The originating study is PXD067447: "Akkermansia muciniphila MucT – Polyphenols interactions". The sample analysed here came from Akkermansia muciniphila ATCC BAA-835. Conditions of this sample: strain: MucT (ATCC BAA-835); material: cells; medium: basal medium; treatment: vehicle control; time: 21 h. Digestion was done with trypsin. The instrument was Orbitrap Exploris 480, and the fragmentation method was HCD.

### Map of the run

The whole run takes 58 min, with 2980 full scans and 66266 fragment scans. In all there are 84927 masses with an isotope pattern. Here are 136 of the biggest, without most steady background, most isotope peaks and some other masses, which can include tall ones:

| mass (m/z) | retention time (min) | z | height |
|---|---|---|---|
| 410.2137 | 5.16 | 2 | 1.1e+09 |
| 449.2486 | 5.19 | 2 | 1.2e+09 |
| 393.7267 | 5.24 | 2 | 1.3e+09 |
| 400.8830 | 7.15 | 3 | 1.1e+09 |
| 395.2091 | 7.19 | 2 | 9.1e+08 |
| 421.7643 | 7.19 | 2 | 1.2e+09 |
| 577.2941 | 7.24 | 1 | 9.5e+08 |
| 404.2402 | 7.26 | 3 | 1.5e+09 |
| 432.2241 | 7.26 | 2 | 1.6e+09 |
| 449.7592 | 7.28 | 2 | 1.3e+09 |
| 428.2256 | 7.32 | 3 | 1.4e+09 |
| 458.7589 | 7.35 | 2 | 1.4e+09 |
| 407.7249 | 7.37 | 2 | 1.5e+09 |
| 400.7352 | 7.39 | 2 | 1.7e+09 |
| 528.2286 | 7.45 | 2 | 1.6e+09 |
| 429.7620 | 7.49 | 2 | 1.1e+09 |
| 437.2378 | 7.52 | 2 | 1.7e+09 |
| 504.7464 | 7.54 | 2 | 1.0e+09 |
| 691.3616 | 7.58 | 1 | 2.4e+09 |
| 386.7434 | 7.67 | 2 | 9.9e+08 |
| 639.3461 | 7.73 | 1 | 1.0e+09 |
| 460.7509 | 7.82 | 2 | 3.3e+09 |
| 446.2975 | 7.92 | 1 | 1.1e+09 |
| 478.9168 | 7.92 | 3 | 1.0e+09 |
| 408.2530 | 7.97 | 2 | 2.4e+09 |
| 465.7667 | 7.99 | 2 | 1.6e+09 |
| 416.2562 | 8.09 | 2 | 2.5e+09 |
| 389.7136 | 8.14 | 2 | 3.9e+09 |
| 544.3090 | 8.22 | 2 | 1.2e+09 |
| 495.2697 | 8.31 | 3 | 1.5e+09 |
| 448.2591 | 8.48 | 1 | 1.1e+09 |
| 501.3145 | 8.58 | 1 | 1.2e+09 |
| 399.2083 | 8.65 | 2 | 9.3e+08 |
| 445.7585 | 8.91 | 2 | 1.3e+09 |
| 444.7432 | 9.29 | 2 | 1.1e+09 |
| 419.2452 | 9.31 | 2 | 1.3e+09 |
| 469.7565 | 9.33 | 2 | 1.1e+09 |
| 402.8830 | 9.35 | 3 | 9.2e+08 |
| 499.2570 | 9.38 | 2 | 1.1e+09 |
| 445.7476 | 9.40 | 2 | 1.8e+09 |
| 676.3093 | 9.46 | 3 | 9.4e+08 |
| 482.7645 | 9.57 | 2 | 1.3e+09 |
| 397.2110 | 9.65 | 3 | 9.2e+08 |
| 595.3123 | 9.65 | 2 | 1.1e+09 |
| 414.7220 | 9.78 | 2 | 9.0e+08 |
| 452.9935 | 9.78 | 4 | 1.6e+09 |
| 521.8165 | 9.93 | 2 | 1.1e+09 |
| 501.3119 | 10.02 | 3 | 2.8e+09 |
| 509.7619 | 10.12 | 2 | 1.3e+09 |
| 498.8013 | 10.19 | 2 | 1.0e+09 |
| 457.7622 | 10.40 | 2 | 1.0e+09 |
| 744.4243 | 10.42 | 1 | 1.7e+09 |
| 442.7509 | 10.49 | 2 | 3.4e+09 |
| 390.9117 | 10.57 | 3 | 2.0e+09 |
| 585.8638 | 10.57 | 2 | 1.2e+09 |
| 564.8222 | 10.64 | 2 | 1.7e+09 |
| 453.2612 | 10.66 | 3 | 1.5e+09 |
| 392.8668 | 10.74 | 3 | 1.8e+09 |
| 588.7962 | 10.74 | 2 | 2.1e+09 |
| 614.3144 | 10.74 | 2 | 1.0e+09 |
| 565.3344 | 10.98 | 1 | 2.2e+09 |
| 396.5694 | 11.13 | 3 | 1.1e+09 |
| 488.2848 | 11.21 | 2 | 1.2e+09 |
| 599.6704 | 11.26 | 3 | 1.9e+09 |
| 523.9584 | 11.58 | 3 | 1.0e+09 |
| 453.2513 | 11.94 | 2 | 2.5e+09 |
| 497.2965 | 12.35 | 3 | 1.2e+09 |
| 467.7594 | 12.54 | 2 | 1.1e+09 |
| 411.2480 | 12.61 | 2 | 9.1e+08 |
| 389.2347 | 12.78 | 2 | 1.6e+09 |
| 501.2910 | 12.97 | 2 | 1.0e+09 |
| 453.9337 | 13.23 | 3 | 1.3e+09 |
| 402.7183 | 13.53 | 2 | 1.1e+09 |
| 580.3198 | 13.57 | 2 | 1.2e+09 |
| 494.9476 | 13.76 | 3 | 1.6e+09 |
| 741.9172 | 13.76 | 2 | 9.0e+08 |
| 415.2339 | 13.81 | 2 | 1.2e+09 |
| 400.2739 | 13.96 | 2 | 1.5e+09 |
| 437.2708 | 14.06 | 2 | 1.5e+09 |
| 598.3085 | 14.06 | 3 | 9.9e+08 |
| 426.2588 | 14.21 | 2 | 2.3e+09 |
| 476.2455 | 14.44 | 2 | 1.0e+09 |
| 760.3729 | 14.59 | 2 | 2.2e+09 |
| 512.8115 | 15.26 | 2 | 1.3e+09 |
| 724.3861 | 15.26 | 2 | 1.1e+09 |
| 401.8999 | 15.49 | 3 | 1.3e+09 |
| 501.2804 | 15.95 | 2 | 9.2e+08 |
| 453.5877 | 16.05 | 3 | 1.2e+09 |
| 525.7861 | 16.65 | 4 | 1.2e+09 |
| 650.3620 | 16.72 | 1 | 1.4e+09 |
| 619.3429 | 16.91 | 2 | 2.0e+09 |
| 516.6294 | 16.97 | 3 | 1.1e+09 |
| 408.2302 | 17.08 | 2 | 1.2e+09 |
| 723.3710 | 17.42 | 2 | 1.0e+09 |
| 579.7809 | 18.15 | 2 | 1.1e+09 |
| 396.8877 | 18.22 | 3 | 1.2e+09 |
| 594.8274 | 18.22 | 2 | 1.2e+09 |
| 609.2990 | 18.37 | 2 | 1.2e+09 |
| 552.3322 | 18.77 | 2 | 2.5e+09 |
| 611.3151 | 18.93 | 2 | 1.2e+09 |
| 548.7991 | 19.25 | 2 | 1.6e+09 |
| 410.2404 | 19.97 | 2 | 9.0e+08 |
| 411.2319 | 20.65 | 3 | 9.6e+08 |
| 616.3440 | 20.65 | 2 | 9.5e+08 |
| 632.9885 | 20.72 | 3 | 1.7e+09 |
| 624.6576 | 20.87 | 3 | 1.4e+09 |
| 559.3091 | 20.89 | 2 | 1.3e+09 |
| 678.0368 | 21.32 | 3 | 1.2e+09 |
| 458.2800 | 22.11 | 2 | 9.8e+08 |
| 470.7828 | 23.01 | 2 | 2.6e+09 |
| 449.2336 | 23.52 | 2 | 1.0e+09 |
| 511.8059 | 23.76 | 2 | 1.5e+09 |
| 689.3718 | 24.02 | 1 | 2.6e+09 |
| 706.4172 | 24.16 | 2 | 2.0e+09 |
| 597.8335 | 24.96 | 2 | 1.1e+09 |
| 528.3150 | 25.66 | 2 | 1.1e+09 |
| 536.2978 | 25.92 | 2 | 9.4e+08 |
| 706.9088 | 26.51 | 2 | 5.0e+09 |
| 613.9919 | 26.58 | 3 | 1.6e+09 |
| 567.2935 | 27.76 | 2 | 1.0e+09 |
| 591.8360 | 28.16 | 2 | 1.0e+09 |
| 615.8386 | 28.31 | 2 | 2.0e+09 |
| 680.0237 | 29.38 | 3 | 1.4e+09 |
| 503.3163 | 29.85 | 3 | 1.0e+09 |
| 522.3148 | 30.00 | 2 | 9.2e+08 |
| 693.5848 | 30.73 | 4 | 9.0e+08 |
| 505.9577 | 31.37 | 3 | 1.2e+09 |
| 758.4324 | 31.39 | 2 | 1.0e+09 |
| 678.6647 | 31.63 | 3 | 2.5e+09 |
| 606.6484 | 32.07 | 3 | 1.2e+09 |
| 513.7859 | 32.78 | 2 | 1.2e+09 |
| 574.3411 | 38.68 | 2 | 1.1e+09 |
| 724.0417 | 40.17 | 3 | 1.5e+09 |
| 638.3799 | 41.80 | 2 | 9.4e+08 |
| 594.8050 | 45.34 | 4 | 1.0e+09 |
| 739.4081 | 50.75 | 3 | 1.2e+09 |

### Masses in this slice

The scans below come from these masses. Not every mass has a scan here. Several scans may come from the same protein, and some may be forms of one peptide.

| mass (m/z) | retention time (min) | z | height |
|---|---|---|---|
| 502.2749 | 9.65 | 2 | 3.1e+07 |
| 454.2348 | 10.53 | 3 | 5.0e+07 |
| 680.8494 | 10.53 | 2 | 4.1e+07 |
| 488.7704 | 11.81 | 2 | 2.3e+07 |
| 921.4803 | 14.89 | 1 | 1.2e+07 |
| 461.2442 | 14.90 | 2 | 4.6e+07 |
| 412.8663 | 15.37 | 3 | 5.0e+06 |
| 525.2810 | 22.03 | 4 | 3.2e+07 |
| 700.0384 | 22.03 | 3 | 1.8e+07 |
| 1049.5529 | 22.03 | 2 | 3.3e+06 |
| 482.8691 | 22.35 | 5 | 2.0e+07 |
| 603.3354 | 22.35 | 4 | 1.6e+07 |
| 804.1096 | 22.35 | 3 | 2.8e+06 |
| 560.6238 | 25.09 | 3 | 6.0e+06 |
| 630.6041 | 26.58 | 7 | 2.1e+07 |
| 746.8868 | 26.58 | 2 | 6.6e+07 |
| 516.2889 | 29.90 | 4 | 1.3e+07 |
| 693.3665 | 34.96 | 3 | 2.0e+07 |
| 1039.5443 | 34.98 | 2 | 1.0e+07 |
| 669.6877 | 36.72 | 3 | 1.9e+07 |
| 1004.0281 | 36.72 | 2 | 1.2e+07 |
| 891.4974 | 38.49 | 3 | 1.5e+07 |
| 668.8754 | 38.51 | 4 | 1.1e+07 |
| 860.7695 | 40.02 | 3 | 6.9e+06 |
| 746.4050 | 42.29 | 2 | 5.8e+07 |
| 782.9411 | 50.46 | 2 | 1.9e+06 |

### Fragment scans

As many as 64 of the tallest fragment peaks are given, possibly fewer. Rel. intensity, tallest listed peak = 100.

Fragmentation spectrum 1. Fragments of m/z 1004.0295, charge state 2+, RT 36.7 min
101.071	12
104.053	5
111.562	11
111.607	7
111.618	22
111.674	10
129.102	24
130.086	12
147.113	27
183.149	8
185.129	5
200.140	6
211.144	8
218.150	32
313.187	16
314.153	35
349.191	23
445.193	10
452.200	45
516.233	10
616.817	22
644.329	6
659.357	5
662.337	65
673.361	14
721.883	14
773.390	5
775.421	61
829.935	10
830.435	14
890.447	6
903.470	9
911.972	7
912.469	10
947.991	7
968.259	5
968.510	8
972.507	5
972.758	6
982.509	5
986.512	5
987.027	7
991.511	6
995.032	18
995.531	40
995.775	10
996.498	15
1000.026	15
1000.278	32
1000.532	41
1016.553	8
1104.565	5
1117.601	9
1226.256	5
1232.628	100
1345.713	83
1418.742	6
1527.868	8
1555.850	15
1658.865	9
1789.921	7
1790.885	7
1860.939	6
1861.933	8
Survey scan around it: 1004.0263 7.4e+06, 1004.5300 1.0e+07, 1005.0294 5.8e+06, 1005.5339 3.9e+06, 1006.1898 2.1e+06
Match: LAQFEASRLTDLPICMAK
Confidence in the match: 0.99
From: Formate--tetrahydrofolate ligase (fhs, B2UN63)
Fragment ions: {"b11": 1232.628, "b12": 1345.713, "y6": 662.337, "y7": 775.421, "y4": 452.200, "internal PIC": 314.153, "y2": 218.150, "y1": 147.113, "y1-H2O": 129.102, "y3": 349.191, "b11^2": 616.817, "b3": 313.187, "b14": 1555.850, "b12^2": 673.361, "b13^2": 721.883, "b15^2 13C": 830.435, "y1-NH3": 130.086, "imm. Q": 101.071, "b15^2": 829.935, "y16^2 13C": 912.469, "internal PICM": 445.193, "internal PICMA": 516.233, "b8": 903.470, "b10": 1117.601, "b15": 1658.865, "b17 13C": 1861.933, "internal LP-CO": 183.149, "internal LP": 211.144, "b9": 1016.553, "y16^2": 911.972, "y8": 890.447, "b17": 1860.939, "y2-H2O": 200.140, "y13": 1418.742, "b2": 185.129, "imm. M": 104.053}

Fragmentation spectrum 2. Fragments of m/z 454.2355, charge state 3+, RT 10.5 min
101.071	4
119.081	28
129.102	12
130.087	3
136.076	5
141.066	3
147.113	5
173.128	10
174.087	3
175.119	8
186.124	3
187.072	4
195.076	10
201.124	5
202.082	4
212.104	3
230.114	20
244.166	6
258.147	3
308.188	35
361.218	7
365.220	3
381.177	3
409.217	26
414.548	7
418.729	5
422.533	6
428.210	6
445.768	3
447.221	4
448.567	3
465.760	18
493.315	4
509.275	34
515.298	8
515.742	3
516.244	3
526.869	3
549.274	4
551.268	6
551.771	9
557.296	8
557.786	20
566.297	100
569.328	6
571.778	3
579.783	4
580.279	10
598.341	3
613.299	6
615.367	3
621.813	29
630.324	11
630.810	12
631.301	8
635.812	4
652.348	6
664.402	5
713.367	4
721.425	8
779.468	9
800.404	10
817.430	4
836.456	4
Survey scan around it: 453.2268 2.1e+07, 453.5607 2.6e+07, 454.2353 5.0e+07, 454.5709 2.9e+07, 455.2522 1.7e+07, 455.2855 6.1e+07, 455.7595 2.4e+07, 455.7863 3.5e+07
Match: TQNSLSDNGRLR
Confidence in the match: 0.99
From: Formate--tetrahydrofolate ligase (fhs, B2UN63)
Fragment ions: {"y10^2": 566.297, "y5^2": 308.188, "y9^2": 509.275, "y11-NH3^2": 621.813, "y7^2": 409.217, "b2": 230.114, "y10-NH3^2": 557.786, "y8^2": 465.760, "y11^2": 630.324, "y7-NH3": 800.404, "internal SL-CO": 173.128, "y1": 175.119, "b6": 631.301, "y10-H2O^2": 557.296, "b6-H2O": 613.299, "internal SL": 201.124, "internal NS": 202.082, "y6-NH3": 713.367, "y7": 817.430, "imm. Q": 101.071, "y5": 615.367, "b2-H2O": 212.104, "internal NS-CO": 174.087, "y5-NH3": 598.341}

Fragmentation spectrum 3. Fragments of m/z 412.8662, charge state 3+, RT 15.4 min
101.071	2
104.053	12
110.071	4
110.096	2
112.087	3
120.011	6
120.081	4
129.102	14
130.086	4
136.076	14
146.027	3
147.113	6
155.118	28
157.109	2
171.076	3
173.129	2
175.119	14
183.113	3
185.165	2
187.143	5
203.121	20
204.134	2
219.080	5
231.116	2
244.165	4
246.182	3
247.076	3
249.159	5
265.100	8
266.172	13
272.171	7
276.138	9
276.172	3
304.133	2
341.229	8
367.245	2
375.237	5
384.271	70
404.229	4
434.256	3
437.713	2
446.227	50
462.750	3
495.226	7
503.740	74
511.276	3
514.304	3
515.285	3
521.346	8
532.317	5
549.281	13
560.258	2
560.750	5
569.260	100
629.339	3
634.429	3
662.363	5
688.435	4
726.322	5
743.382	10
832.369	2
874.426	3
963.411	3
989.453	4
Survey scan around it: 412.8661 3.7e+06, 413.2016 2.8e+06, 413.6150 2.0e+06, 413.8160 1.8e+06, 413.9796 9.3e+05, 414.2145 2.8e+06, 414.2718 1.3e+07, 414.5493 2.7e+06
Match: VMDMNDRSLR
Confidence in the match: 0.99
From: Formate--tetrahydrofolate ligase (fhs, B2UN63)
Fragment ions: {"y9^2": 569.260, "y8^2": 503.740, "y7^2": 446.227, "a2": 203.121, "y1": 175.119, "y4^2": 266.172, "imm. M": 104.053, "y6-NH3": 743.382, "y8-NH3^2": 495.226, "internal MD-CO": 219.080, "y3": 375.237, "y9-NH3^2": 560.750, "y8-NH3": 989.453, "internal MD": 247.076, "y5-NH3": 629.339, "imm. R-NH3": 112.087, "y7-NH3": 874.426, "b2": 231.116, "y9-H2O^2": 560.258, "y7-NH3^2": 437.713, "y1-H2O": 157.109}

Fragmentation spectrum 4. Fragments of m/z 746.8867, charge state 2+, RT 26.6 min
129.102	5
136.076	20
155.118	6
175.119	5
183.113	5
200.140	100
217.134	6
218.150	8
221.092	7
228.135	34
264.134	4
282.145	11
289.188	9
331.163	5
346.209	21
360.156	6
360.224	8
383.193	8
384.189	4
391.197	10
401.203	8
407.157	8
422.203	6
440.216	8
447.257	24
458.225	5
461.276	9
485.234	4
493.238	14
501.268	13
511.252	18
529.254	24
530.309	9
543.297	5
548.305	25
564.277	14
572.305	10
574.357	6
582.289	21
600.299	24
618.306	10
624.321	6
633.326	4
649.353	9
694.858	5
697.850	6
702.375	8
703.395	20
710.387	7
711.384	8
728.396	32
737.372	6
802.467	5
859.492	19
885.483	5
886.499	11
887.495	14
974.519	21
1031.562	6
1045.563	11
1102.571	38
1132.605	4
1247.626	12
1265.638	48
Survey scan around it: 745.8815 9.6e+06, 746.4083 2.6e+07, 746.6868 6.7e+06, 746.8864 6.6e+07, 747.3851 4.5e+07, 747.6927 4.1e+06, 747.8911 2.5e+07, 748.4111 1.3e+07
Match: NIYGADGVELTAAAK
Confidence in the match: 0.99
From: Formate--tetrahydrofolate ligase (fhs, B2UN63)
Fragment ions: {"a2": 200.140, "y13": 1265.638, "y12": 1102.571, "b2": 228.135, "y10": 974.519, "imm. Y": 136.076, "y7": 703.395, "y9": 859.492, "y13-H2O": 1247.626, "y11": 1045.563, "b3": 391.197, "y3": 289.188, "y5": 461.276, "y2": 218.150, "internal YGAD": 407.157, "y4": 360.224, "internal YG": 221.092, "y13-H2O^2": 624.321, "y6": 574.357, "y1-H2O": 129.102, "y8": 802.467, "y13^2": 633.326}

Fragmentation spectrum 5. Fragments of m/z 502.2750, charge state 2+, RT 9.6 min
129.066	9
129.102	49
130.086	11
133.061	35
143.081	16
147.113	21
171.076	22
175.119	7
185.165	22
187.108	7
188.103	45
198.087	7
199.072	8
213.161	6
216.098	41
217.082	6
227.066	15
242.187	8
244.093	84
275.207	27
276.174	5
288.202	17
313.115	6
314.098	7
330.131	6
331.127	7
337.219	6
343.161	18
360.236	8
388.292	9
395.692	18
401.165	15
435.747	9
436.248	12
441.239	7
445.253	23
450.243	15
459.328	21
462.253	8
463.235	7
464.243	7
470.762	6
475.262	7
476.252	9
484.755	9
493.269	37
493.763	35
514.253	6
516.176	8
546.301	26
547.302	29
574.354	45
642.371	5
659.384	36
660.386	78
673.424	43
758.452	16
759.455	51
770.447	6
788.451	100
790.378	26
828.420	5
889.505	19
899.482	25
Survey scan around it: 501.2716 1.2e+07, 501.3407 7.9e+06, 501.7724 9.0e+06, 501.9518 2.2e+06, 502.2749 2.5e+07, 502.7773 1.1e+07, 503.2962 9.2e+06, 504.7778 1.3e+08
Match: NTDVDALKK
Confidence in the match: 0.99
From: Formate--tetrahydrofolate ligase (fhs, B2UN63)
Fragment ions: {"y7": 788.451, "y1-H2O": 129.102, "a2": 188.103, "y5": 574.354, "y6": 673.424, "b2": 216.098, "parent-H2O^2": 493.269, "parent-NH3^2": 493.763, "y2": 275.207, "y8^2": 445.253, "y1": 147.113, "y4": 459.328, "y8": 889.505, "internal DVDA": 401.165, "y8-H2O^2": 436.248, "y1-NH3": 130.086, "y3": 388.292, "internal LK": 242.187, "b2-NH3": 199.072, "b2-H2O": 198.087, "b3-NH3": 314.098, "b3": 331.127, "internal TD": 217.082, "b3-H2O": 313.115, "y6^2": 337.219, "y7-H2O": 770.447, "internal DVD": 330.131}

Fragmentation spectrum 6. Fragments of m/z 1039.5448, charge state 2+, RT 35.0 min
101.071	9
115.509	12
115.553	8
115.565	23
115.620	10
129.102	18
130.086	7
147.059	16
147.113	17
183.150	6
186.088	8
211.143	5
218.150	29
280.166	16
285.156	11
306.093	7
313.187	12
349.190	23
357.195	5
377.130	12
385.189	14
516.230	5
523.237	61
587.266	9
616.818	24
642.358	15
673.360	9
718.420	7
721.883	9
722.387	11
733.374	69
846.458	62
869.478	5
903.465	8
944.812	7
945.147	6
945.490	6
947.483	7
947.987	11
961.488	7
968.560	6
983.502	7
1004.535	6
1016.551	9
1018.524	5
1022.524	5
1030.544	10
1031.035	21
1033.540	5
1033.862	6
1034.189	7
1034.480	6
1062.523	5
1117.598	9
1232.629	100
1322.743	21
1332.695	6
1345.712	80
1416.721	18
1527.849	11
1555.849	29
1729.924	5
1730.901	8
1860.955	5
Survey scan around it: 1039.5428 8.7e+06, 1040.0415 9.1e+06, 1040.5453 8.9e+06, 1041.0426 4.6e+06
Against scan 1, the neutral mass is about 71.03 Da heavier. The peaks in common include scan 1's b11^2, b12, b12^2, b13^2, b14, y1, y2 and y3. Shifted by that mass, divided by the ion's charge: scan 1's y4 to 523.237, y6 to 733.374, y7 to 846.458, y8 to 961.488, y16^2 to 947.483.
Match: LAQFEASRLTDLPIC[+71.0371]MAK
Confidence in the match: 0.90
From: Formate--tetrahydrofolate ligase (fhs, B2UN63)
Fragment ions: {"b11": 1232.629, "b12": 1345.712, "y6": 733.374, "y7": 846.458, "y4": 523.237, "b14": 1555.849, "y2": 218.150, "b11^2": 616.818, "y3": 349.190, "parent-NH3^2": 1031.035, "y1-H2O": 129.102, "y1": 147.113, "internal PIC[+71.0371]": 385.189, "b3": 313.187, "internal C[+71.0371]MA": 377.130, "y16^2 13C": 947.987, "a14": 1527.849, "b13^2 13C": 722.387, "parent-H2O^2": 1030.544, "b13^2": 721.883, "b12^2": 673.360, "imm. Q": 101.071, "internal PIC[+71.0371]MA": 587.266, "b10": 1117.598, "b9": 1016.551, "b8": 903.465, "y1-NH3": 130.086, "y8": 961.488, "internal C[+71.0371]M": 306.093, "y16^2": 947.483, "internal LP-CO": 183.150, "internal PIC[+71.0371]M": 516.230, "y9": 1062.523, "internal LP": 211.143}

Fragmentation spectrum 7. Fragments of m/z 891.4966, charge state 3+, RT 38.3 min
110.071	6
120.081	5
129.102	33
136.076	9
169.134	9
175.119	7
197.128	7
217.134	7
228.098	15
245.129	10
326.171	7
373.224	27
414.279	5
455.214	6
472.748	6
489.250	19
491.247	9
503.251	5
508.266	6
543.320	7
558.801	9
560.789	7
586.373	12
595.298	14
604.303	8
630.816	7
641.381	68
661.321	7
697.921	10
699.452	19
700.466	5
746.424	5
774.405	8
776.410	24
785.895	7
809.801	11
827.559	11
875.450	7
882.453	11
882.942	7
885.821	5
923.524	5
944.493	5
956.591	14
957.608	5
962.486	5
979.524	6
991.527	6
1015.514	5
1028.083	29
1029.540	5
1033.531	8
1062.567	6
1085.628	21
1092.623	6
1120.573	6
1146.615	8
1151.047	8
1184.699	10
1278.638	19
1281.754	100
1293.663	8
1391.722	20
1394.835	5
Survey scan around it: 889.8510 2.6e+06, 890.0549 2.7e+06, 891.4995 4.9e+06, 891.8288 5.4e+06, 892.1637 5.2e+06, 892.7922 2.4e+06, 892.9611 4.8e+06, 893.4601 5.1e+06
Match: SSAPFKPLYESALPVEEKLNIIAR
Confidence in the match: 0.99
From: Formate--tetrahydrofolate ligase (fhs, B2UN63)
Fragment ions: {"y11": 1281.754, "y11^2": 641.381, "y18^2": 1028.083, "internal PFK": 373.224, "y9": 1085.628, "b13": 1391.722, "b12": 1278.638, "y6": 699.452, "b3-H2O": 228.098, "b11-H2O^2": 595.298, "y8": 956.591, "y5": 586.373, "y12^2": 697.921, "y10": 1184.699, "internal PF": 245.129, "internal PV-CO": 169.134, "imm. Y": 136.076, "b11^2": 604.303, "y1": 175.119, "b12-H2O^2": 630.816, "y9^2": 543.320, "internal PLYESA": 661.321, "internal PF-CO": 217.134, "internal PV": 197.128, "internal PVE": 326.171, "b10^2": 560.789, "b9": 991.527, "b10": 1120.573, "internal PVEE": 455.214, "internal PLYE": 503.251, "parent-NH3^3": 885.821, "y12": 1394.835, "y7^2": 414.279, "internal PFKPLY": 746.424, "imm. F": 120.081}

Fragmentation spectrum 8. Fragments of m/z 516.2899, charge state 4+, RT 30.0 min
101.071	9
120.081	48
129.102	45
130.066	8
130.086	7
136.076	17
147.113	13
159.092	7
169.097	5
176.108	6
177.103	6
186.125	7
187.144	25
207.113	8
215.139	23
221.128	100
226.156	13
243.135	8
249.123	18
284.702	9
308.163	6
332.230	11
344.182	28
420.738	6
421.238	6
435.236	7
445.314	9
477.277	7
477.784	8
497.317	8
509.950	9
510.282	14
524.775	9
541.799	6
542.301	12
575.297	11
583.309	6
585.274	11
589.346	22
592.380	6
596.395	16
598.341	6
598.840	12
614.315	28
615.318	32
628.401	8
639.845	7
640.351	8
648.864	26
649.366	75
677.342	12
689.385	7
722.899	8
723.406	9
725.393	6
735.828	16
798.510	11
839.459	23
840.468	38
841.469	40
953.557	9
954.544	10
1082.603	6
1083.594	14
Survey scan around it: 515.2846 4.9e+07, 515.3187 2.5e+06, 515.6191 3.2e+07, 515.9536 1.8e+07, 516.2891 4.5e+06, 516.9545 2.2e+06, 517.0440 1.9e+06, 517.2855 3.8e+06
Match: INRIVIGFTTDDKPVFAR
Confidence in the match: 0.90
From: Formate--tetrahydrofolate ligase (fhs, B2UN63)
Fragment ions: {"imm. F": 120.081, "y5": 589.346, "b5": 596.395, "y12^2": 677.342, "y10^2": 575.297, "y9^2": 524.775, "b4": 497.317}

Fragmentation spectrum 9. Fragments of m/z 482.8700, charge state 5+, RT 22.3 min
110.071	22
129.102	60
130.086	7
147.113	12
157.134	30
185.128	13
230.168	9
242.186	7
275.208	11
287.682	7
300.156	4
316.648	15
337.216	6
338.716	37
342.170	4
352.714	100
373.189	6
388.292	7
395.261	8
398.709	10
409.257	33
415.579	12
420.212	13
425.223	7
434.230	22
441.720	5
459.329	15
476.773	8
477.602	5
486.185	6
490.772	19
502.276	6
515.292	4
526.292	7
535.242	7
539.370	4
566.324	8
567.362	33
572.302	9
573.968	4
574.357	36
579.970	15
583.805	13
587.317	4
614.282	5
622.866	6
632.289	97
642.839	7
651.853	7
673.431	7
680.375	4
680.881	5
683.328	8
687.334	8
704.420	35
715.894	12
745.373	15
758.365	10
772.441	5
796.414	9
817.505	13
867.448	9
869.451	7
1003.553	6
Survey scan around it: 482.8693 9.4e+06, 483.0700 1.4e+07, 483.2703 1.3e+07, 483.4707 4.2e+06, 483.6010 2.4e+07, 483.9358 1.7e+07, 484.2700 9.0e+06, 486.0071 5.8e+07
Against scan 5, this peptide measures about 1406.78 Da heavier. The peaks in common include scan 5's y1, y2, y3, y4, y5, y6 and y6^2.
Match: ALKMHGGTALADLKNTDVDALKK
Confidence in the match: 0.99
From: Formate--tetrahydrofolate ligase (fhs, B2UN63)
Fragment ions: {"y1-H2O": 129.102, "y5": 574.357, "a2": 157.134, "b9^2": 434.230, "imm. H": 110.071, "b10^2": 490.772, "y4": 459.329, "b17^3": 579.970, "b12^2": 583.805, "b2": 185.128, "y1": 147.113, "y13^2": 715.894, "y11^3": 415.579, "y2": 275.208, "b8^2": 398.709, "y4^2": 230.168, "b8": 796.414, "b9": 867.448, "y10^2": 566.324, "y3": 388.292, "b9-H2O^2": 425.223, "y5^2": 287.682, "y1-NH3": 130.086, "b11^2": 526.292, "b17^2": 869.451, "y6": 673.431, "y6^2": 337.216, "y9^2": 502.276, "y11^2": 622.866, "y12^2 13C": 680.881, "y14^2": 772.441, "y13^3": 477.602, "y14^3": 515.292, "y12^2": 680.375, "internal LAD": 300.156}
Probable second peptide in the scan: PRLSIHLPDGSEK [z=3] - y4 420.212, b5 567.362, y6 632.289, b6 704.420, y7 745.373, b7 817.505

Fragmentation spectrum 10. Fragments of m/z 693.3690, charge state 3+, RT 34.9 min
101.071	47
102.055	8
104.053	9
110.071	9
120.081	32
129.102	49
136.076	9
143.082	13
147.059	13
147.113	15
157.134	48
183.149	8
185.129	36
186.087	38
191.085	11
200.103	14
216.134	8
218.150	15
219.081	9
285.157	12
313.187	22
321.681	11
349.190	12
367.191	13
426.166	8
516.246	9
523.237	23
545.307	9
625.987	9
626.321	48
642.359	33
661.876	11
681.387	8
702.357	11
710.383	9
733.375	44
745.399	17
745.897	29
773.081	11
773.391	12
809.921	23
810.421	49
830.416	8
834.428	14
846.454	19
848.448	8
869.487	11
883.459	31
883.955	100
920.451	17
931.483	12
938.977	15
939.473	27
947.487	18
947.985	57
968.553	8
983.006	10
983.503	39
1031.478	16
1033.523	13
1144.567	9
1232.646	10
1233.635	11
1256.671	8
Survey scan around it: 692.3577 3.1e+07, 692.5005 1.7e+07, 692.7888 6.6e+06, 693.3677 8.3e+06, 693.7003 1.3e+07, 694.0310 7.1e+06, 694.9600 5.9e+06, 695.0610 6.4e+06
Same neutral mass as scan 6, in a different charge state and at about the same time. Recurring here: that scan's b3, y1, y2, y3, y4, y6, y7 and y16^2.
Match: LAQFEASRLTDLPIC[+71.0371]MAK
Confidence in the match: 0.90
From: Formate--tetrahydrofolate ligase (fhs, B2UN63)
Fragment ions: {"y1-H2O": 129.102, "a2": 157.134, "imm. Q": 101.071, "y6": 733.375, "b2": 185.129, "imm. F": 120.081, "y15^2": 883.459, "y13^2 13C": 745.897, "y16-NH3^2 13C": 939.473, "y14^2": 809.921, "y4": 523.237, "b3": 313.187, "y7": 846.454, "y16^2": 947.487, "y13^2": 745.399, "y2": 218.150, "y16-NH3^2": 938.977, "y1": 147.113, "y6^2": 367.191, "y3": 349.190, "y17^2": 983.006, "imm. M": 104.053, "imm. E": 102.055}

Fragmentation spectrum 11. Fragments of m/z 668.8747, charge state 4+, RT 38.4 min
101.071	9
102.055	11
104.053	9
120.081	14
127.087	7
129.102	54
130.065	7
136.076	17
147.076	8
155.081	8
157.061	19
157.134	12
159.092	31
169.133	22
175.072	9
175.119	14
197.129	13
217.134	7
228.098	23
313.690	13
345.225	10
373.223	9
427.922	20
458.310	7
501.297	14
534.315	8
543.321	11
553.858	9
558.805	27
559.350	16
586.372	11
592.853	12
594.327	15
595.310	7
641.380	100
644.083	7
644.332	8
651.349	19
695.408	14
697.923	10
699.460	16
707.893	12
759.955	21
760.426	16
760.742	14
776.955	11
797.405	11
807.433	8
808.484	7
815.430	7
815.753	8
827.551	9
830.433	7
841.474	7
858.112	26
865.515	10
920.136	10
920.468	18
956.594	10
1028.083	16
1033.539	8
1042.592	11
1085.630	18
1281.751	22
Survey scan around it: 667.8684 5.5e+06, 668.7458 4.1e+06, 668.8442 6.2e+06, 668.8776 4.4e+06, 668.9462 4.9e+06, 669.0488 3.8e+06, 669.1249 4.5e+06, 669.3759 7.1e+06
Same neutral mass as scan 7, at another charge and at about the same time. Recurring here: scan 7's y6, y8, y9, y9^2, y11, y11^2, y12^2 and y18^2.
Match: SSAPFKPLYESALPVEEKLNIIAR
Confidence in the match: 0.99
From: Formate--tetrahydrofolate ligase (fhs, B2UN63)
Fragment ions: {"y11^2": 641.380, "b3-H2O": 228.098, "y11": 1281.751, "internal PV-CO": 169.133, "y11^3": 427.922, "b2-H2O": 157.061, "y9": 1085.630, "imm. Y": 136.076, "y18^2": 1028.083, "y6": 699.460, "y1": 175.119, "imm. F": 120.081, "internal PV": 197.129, "y10^2": 592.853, "y14^2": 776.955, "imm. E": 102.055, "y9^2": 543.321, "y5": 586.372, "y12^2": 697.923, "y8": 956.594, "y7": 827.551, "internal PFK": 373.223, "b2": 175.072, "y9-H2O^2": 534.315, "a2": 147.076, "y15^2": 841.474}
Probable second peptide in the scan: GLIKDPALGPVSANFLFRDSAKPGDTITLGIR [z=5] - y3 345.225, y4 458.310, b7 695.408, b9 865.515, y10 1042.592

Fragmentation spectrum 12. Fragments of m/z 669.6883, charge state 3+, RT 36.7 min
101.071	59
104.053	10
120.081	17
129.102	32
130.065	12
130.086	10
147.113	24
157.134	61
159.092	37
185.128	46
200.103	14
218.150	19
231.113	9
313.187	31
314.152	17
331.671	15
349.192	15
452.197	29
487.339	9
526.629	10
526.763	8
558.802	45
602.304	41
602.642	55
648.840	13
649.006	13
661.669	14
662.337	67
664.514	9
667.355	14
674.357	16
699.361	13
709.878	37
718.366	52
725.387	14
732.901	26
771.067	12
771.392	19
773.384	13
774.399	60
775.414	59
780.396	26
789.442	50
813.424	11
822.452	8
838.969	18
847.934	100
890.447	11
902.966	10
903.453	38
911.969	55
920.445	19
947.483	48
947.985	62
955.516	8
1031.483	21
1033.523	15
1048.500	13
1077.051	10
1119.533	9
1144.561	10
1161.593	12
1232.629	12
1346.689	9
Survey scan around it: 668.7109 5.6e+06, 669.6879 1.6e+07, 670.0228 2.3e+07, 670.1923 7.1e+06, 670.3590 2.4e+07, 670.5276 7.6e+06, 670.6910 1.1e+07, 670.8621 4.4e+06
The same neutral mass as scan 1, in a different charge state and at about the same time. Recurring here: that scan's y1, y2, y3, y4, y6, y7, y8 and y16^2.
Match: LAQFEASRLTDLPICMAK
Confidence in the match: 0.99
From: Formate--tetrahydrofolate ligase (fhs, B2UN63)
Fragment ions: {"y15^2": 847.934, "y6": 662.337, "y17^2 13C": 947.985, "a2": 157.134, "y14^2": 774.399, "y7": 775.414, "imm. Q": 101.071, "y16^2": 911.969, "y17^2": 947.483, "b2": 185.128, "y13^2": 709.878, "y1-H2O": 129.102, "b3": 313.187, "y4": 452.197, "y1": 147.113, "y2": 218.150, "imm. F": 120.081, "internal PIC": 314.152, "y12^2": 674.357, "y6^2": 331.671, "y3": 349.192, "internal AQ": 200.103, "b11": 1232.629, "y8": 890.447, "y16-H2O^2": 902.966, "y1-NH3": 130.086, "imm. M": 104.053}

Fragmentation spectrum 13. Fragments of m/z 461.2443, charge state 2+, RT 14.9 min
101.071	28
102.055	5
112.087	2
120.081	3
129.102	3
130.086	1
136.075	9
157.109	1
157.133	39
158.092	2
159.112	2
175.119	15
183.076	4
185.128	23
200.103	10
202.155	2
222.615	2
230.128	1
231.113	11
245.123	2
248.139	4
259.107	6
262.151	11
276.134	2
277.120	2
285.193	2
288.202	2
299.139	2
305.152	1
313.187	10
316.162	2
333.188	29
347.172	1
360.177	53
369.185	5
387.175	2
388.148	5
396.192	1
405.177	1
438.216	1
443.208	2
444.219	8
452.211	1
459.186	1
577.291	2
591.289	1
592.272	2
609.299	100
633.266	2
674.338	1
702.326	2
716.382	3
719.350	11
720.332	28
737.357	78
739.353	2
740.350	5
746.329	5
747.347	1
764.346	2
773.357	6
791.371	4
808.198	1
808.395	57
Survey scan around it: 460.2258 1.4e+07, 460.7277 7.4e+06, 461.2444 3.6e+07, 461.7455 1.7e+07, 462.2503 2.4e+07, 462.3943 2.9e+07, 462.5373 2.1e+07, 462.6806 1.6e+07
Compared with scan 12, the neutral mass is about 1085.57 Da lighter. Shared peaks include scan 12's b2 and b3. Moved by the same mass, divided by the ion's charge: that scan's y15^2 to 305.152 (y5^2 here), y16^2 to 369.185 (y6^2 here).
Match: LAQFEASR
Confidence in the match: 0.99
From: Formate--tetrahydrofolate ligase (fhs, B2UN63)
Fragment ions: {"y5": 609.299, "y6": 737.357, "y7": 808.395, "y6-H2O^2": 360.177, "a2": 157.133, "y3": 333.188, "y6-NH3": 720.332, "imm. Q": 101.071, "b2": 185.128, "y1": 175.119, "y6-H2O": 719.350, "y2": 262.151, "internal AQ": 200.103, "b3": 313.187, "y4-H2O": 444.219, "internal FE-H2O": 259.107, "imm. E": 102.055, "y6^2": 369.185, "internal QF-CO": 248.139, "y7-NH3": 791.371, "imm. F": 120.081, "imm. R-NH3": 112.087, "y3-NH3": 316.162, "y2-NH3": 245.123, "y1-NH3": 158.092, "internal FE": 277.120, "internal QF": 276.134, "y4-H2O^2": 222.615, "a3": 285.193, "y5-NH3": 592.272, "y5^2": 305.152, "internal AQF": 347.172, "y5-H2O": 591.289, "y7-NH3^2": 396.192, "internal QFE": 405.177, "y1-H2O": 157.109}

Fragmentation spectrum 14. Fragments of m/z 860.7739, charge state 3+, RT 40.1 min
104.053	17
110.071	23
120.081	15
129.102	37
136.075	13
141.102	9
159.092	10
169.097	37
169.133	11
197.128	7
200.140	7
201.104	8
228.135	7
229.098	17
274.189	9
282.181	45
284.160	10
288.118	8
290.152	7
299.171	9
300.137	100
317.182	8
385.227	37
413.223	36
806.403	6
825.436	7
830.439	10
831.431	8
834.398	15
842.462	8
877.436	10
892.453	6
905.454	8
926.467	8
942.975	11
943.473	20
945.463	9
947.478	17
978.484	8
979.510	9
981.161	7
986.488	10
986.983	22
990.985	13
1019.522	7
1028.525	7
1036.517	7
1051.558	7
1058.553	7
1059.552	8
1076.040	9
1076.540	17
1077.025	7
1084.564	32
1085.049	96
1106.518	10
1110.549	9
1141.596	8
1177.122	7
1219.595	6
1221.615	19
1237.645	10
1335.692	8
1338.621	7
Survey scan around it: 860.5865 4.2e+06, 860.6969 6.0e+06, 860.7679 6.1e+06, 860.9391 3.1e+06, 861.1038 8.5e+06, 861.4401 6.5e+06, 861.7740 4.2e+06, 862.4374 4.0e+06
Match: MPALPVSPNAMHIYLDDKGNVQGL
Confidence in the match: 0.90
From: Formate--tetrahydrofolate ligase (fhs, B2UN63)
Fragment ions: {"b3": 300.137, "internal PAL": 282.181, "a4": 385.227, "b4": 413.223, "y20^2": 1084.564, "imm. H": 110.071, "y18^2 13C": 986.983, "y17^2 13C": 943.473, "y11": 1221.615, "imm. M": 104.053, "b2": 229.098, "y20-NH3^2 13C": 1076.540, "imm. Y": 136.075, "y17^2": 942.975, "y18^2": 986.488, "internal PVS": 284.160, "y8": 830.439, "y9": 945.463, "y20-NH3^2": 1076.040, "y3-H2O": 299.171, "y3": 317.182, "y10 13C": 1059.552, "a2": 201.104, "y10": 1058.553}

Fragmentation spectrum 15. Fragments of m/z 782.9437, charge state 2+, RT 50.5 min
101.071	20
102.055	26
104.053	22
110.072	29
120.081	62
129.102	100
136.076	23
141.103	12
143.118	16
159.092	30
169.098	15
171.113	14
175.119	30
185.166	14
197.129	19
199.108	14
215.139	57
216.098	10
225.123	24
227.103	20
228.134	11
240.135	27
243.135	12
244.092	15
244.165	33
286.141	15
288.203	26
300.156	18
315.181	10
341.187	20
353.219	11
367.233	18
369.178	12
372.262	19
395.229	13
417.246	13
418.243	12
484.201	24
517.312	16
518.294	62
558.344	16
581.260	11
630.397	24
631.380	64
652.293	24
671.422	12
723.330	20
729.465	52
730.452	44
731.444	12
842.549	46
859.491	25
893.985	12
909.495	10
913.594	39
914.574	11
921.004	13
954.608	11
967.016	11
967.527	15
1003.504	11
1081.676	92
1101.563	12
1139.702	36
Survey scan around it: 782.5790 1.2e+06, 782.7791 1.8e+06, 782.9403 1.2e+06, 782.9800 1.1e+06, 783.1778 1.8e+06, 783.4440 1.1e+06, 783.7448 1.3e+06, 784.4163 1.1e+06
Match: [-17.0265]-QSGLDPAAIVIVATAR
Confidence in the match: 0.99
From: Formate--tetrahydrofolate ligase (fhs, B2UN63)
Fragment ions: {"y11": 1081.676, "y7": 729.465, "y8": 842.549, "y9": 913.594, "y1": 175.119, "internal PAA": 240.135, "b5": 484.201, "y6": 630.397, "b7": 652.293, "imm. Q": 101.071, "b8": 723.330, "y5": 517.312, "internal GLD": 286.141, "y4": 418.243, "b4": 369.178, "b6": 581.260, "internal PAAI": 353.219}
Probable second peptide in the scan: ELGLFCIDESVGQGLILWKPK [z=3] - b2 243.135, y2 244.165, b3 300.156, y3 372.262, y4 558.344, y5 671.422, y10 1139.702

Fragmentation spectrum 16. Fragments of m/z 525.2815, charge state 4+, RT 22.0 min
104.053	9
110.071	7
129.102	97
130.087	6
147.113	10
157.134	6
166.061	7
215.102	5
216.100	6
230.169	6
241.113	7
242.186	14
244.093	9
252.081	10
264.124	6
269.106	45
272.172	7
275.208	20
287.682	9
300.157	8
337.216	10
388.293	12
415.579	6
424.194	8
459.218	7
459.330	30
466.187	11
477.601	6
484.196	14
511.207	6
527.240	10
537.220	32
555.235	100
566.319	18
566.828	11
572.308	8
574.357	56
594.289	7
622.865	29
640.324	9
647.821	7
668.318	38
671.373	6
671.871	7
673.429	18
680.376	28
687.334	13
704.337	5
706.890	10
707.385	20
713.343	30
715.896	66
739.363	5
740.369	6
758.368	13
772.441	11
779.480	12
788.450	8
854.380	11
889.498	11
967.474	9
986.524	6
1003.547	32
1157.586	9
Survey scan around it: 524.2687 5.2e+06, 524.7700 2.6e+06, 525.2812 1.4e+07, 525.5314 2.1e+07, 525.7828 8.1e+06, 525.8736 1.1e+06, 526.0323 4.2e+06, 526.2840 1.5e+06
Against scan 9, this peptide measures about 312.22 Da lighter. Shared peaks include scan 9's y6^2, y10^2, y11^2, y11^3, y12^2, y13^2, y13^3 and y14^2. Moved by the same mass, divided by the ion's charge: that scan's b8 to 484.196 (b5 here), b9 to 555.235 (b6 here), b17^2 to 713.343 (b14^2 here).
Match: MHGGTALADLKNTDVDALKK
Confidence in the match: 0.99
From: Formate--tetrahydrofolate ligase (fhs, B2UN63)
Fragment ions: {"b6": 555.235, "y1-H2O": 129.102, "y13^2": 715.896, "y5": 574.357, "b2": 269.106, "b7": 668.318, "y9": 1003.547, "b6-H2O": 537.220, "y4": 459.330, "b14^2": 713.343, "y11^2": 622.865, "y12^2": 680.376, "y13-NH3^2": 707.385, "y2": 275.208, "y10^2": 566.319, "y6": 673.429, "b5": 484.196, "internal LK": 242.186, "y3": 388.293, "b9": 854.380, "y14^2": 772.441, "y8": 889.498, "b5-H2O": 466.187, "y1": 147.113, "y6^2": 337.216, "a6": 527.240, "y13-H2O^2": 706.890, "y5^2": 287.682, "a7": 640.324, "b10": 967.474, "imm. M": 104.053, "y7": 788.450, "internal LAD": 300.157, "imm. H": 110.071, "internal KNTD": 459.218, "a2": 241.113, "y12-NH3^2": 671.871, "y1-NH3": 130.087, "y13^3": 477.601, "y11^3": 415.579, "y9-NH3": 986.524, "internal NT": 216.100, "y4^2": 230.169, "y12-H2O^2": 671.373, "b14-H2O^2": 704.337, "b8": 739.363, "internal DV": 215.102}

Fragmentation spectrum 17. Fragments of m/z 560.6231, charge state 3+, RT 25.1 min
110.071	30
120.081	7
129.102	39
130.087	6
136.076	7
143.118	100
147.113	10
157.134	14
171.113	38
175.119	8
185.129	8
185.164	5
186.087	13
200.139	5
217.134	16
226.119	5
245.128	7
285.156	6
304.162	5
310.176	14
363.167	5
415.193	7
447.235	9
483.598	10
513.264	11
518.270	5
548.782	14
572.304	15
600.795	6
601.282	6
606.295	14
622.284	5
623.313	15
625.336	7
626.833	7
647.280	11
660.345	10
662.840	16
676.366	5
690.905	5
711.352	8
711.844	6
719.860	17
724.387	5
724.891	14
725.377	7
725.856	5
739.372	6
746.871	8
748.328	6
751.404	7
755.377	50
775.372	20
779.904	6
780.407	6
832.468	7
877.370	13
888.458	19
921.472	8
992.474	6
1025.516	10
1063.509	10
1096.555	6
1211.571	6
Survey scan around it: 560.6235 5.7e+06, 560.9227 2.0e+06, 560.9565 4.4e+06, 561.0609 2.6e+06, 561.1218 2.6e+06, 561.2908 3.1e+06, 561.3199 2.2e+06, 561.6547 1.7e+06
Match: GLANLDAHLDAAAHYK
Confidence in the match: 0.99
From: Formate--tetrahydrofolate ligase (fhs, B2UN63)
Fragment ions: {"a2": 143.118, "y14^2": 755.377, "y1-H2O": 129.102, "b2": 171.113, "imm. H": 110.071, "y7": 775.372, "y8": 888.458, "y13^2": 719.860, "y12^2": 662.840, "y11^2": 606.295, "y10^2": 548.782, "y2": 310.176, "internal LA-CO": 157.134, "internal AN": 186.087, "y9^2": 513.264, "y9": 1025.516, "y6": 660.345, "y1": 147.113, "y3": 447.235, "internal LA": 185.129, "y14-NH3^2": 746.871, "y13-NH3^2": 711.352, "imm. Y": 136.076, "y11": 1211.571, "y10": 1096.555, "y1-NH3": 130.087, "y4": 518.270}

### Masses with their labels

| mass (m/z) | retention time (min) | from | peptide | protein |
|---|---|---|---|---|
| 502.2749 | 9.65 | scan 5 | NTDVDALKK | fhs |
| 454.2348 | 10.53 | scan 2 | TQNSLSDNGRLR | fhs |
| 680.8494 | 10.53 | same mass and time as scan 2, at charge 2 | TQNSLSDNGRLR | fhs |
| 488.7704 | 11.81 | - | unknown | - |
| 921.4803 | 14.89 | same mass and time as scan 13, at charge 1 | LAQFEASR | fhs |
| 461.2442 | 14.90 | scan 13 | LAQFEASR | fhs |
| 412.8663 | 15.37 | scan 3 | VMDMNDRSLR | fhs |
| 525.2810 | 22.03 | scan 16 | MHGGTALADLKNTDVDALKK | fhs |
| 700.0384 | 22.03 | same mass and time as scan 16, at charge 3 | MHGGTALADLKNTDVDALKK | fhs |
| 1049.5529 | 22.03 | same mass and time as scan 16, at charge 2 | MHGGTALADLKNTDVDALKK | fhs |
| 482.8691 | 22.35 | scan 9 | ALKMHGGTALADLKNTDVDALKK | fhs |
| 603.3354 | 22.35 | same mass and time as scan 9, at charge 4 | ALKMHGGTALADLKNTDVDALKK | fhs |
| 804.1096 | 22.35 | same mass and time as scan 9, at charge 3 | ALKMHGGTALADLKNTDVDALKK | fhs |
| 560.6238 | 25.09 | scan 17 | GLANLDAHLDAAAHYK | fhs |
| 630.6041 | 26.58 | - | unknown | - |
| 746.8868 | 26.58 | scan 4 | NIYGADGVELTAAAK | fhs |
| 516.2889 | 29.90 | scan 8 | INRIVIGFTTDDKPVFAR | fhs |
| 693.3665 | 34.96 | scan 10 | LAQFEASRLTDLPIC[+71.0371]MAK | fhs |
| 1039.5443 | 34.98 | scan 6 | LAQFEASRLTDLPIC[+71.0371]MAK | fhs |
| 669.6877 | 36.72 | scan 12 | LAQFEASRLTDLPICMAK | fhs |
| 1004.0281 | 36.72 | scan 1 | LAQFEASRLTDLPICMAK | fhs |
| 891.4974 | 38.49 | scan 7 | SSAPFKPLYESALPVEEKLNIIAR | fhs |
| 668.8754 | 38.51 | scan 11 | SSAPFKPLYESALPVEEKLNIIAR | fhs |
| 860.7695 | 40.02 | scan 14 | MPALPVSPNAMHIYLDDKGNVQGL | fhs |
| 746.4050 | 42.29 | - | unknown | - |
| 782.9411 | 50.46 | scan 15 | [-17.0265]-QSGLDPAAIVIVATAR | fhs |

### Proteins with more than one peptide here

- Scans 1, 2, 3, 4, 5, 6, 7, 8, 9, 10, 11, 12, 13, 14, 15, 16 and 17: 13 peptides of Formate--tetrahydrofolate ligase (fhs, B2UN63). These scans cover residues 170-179, 221-238, 319-373, 432-470, 473-502 and 534-557 of its 557 residues.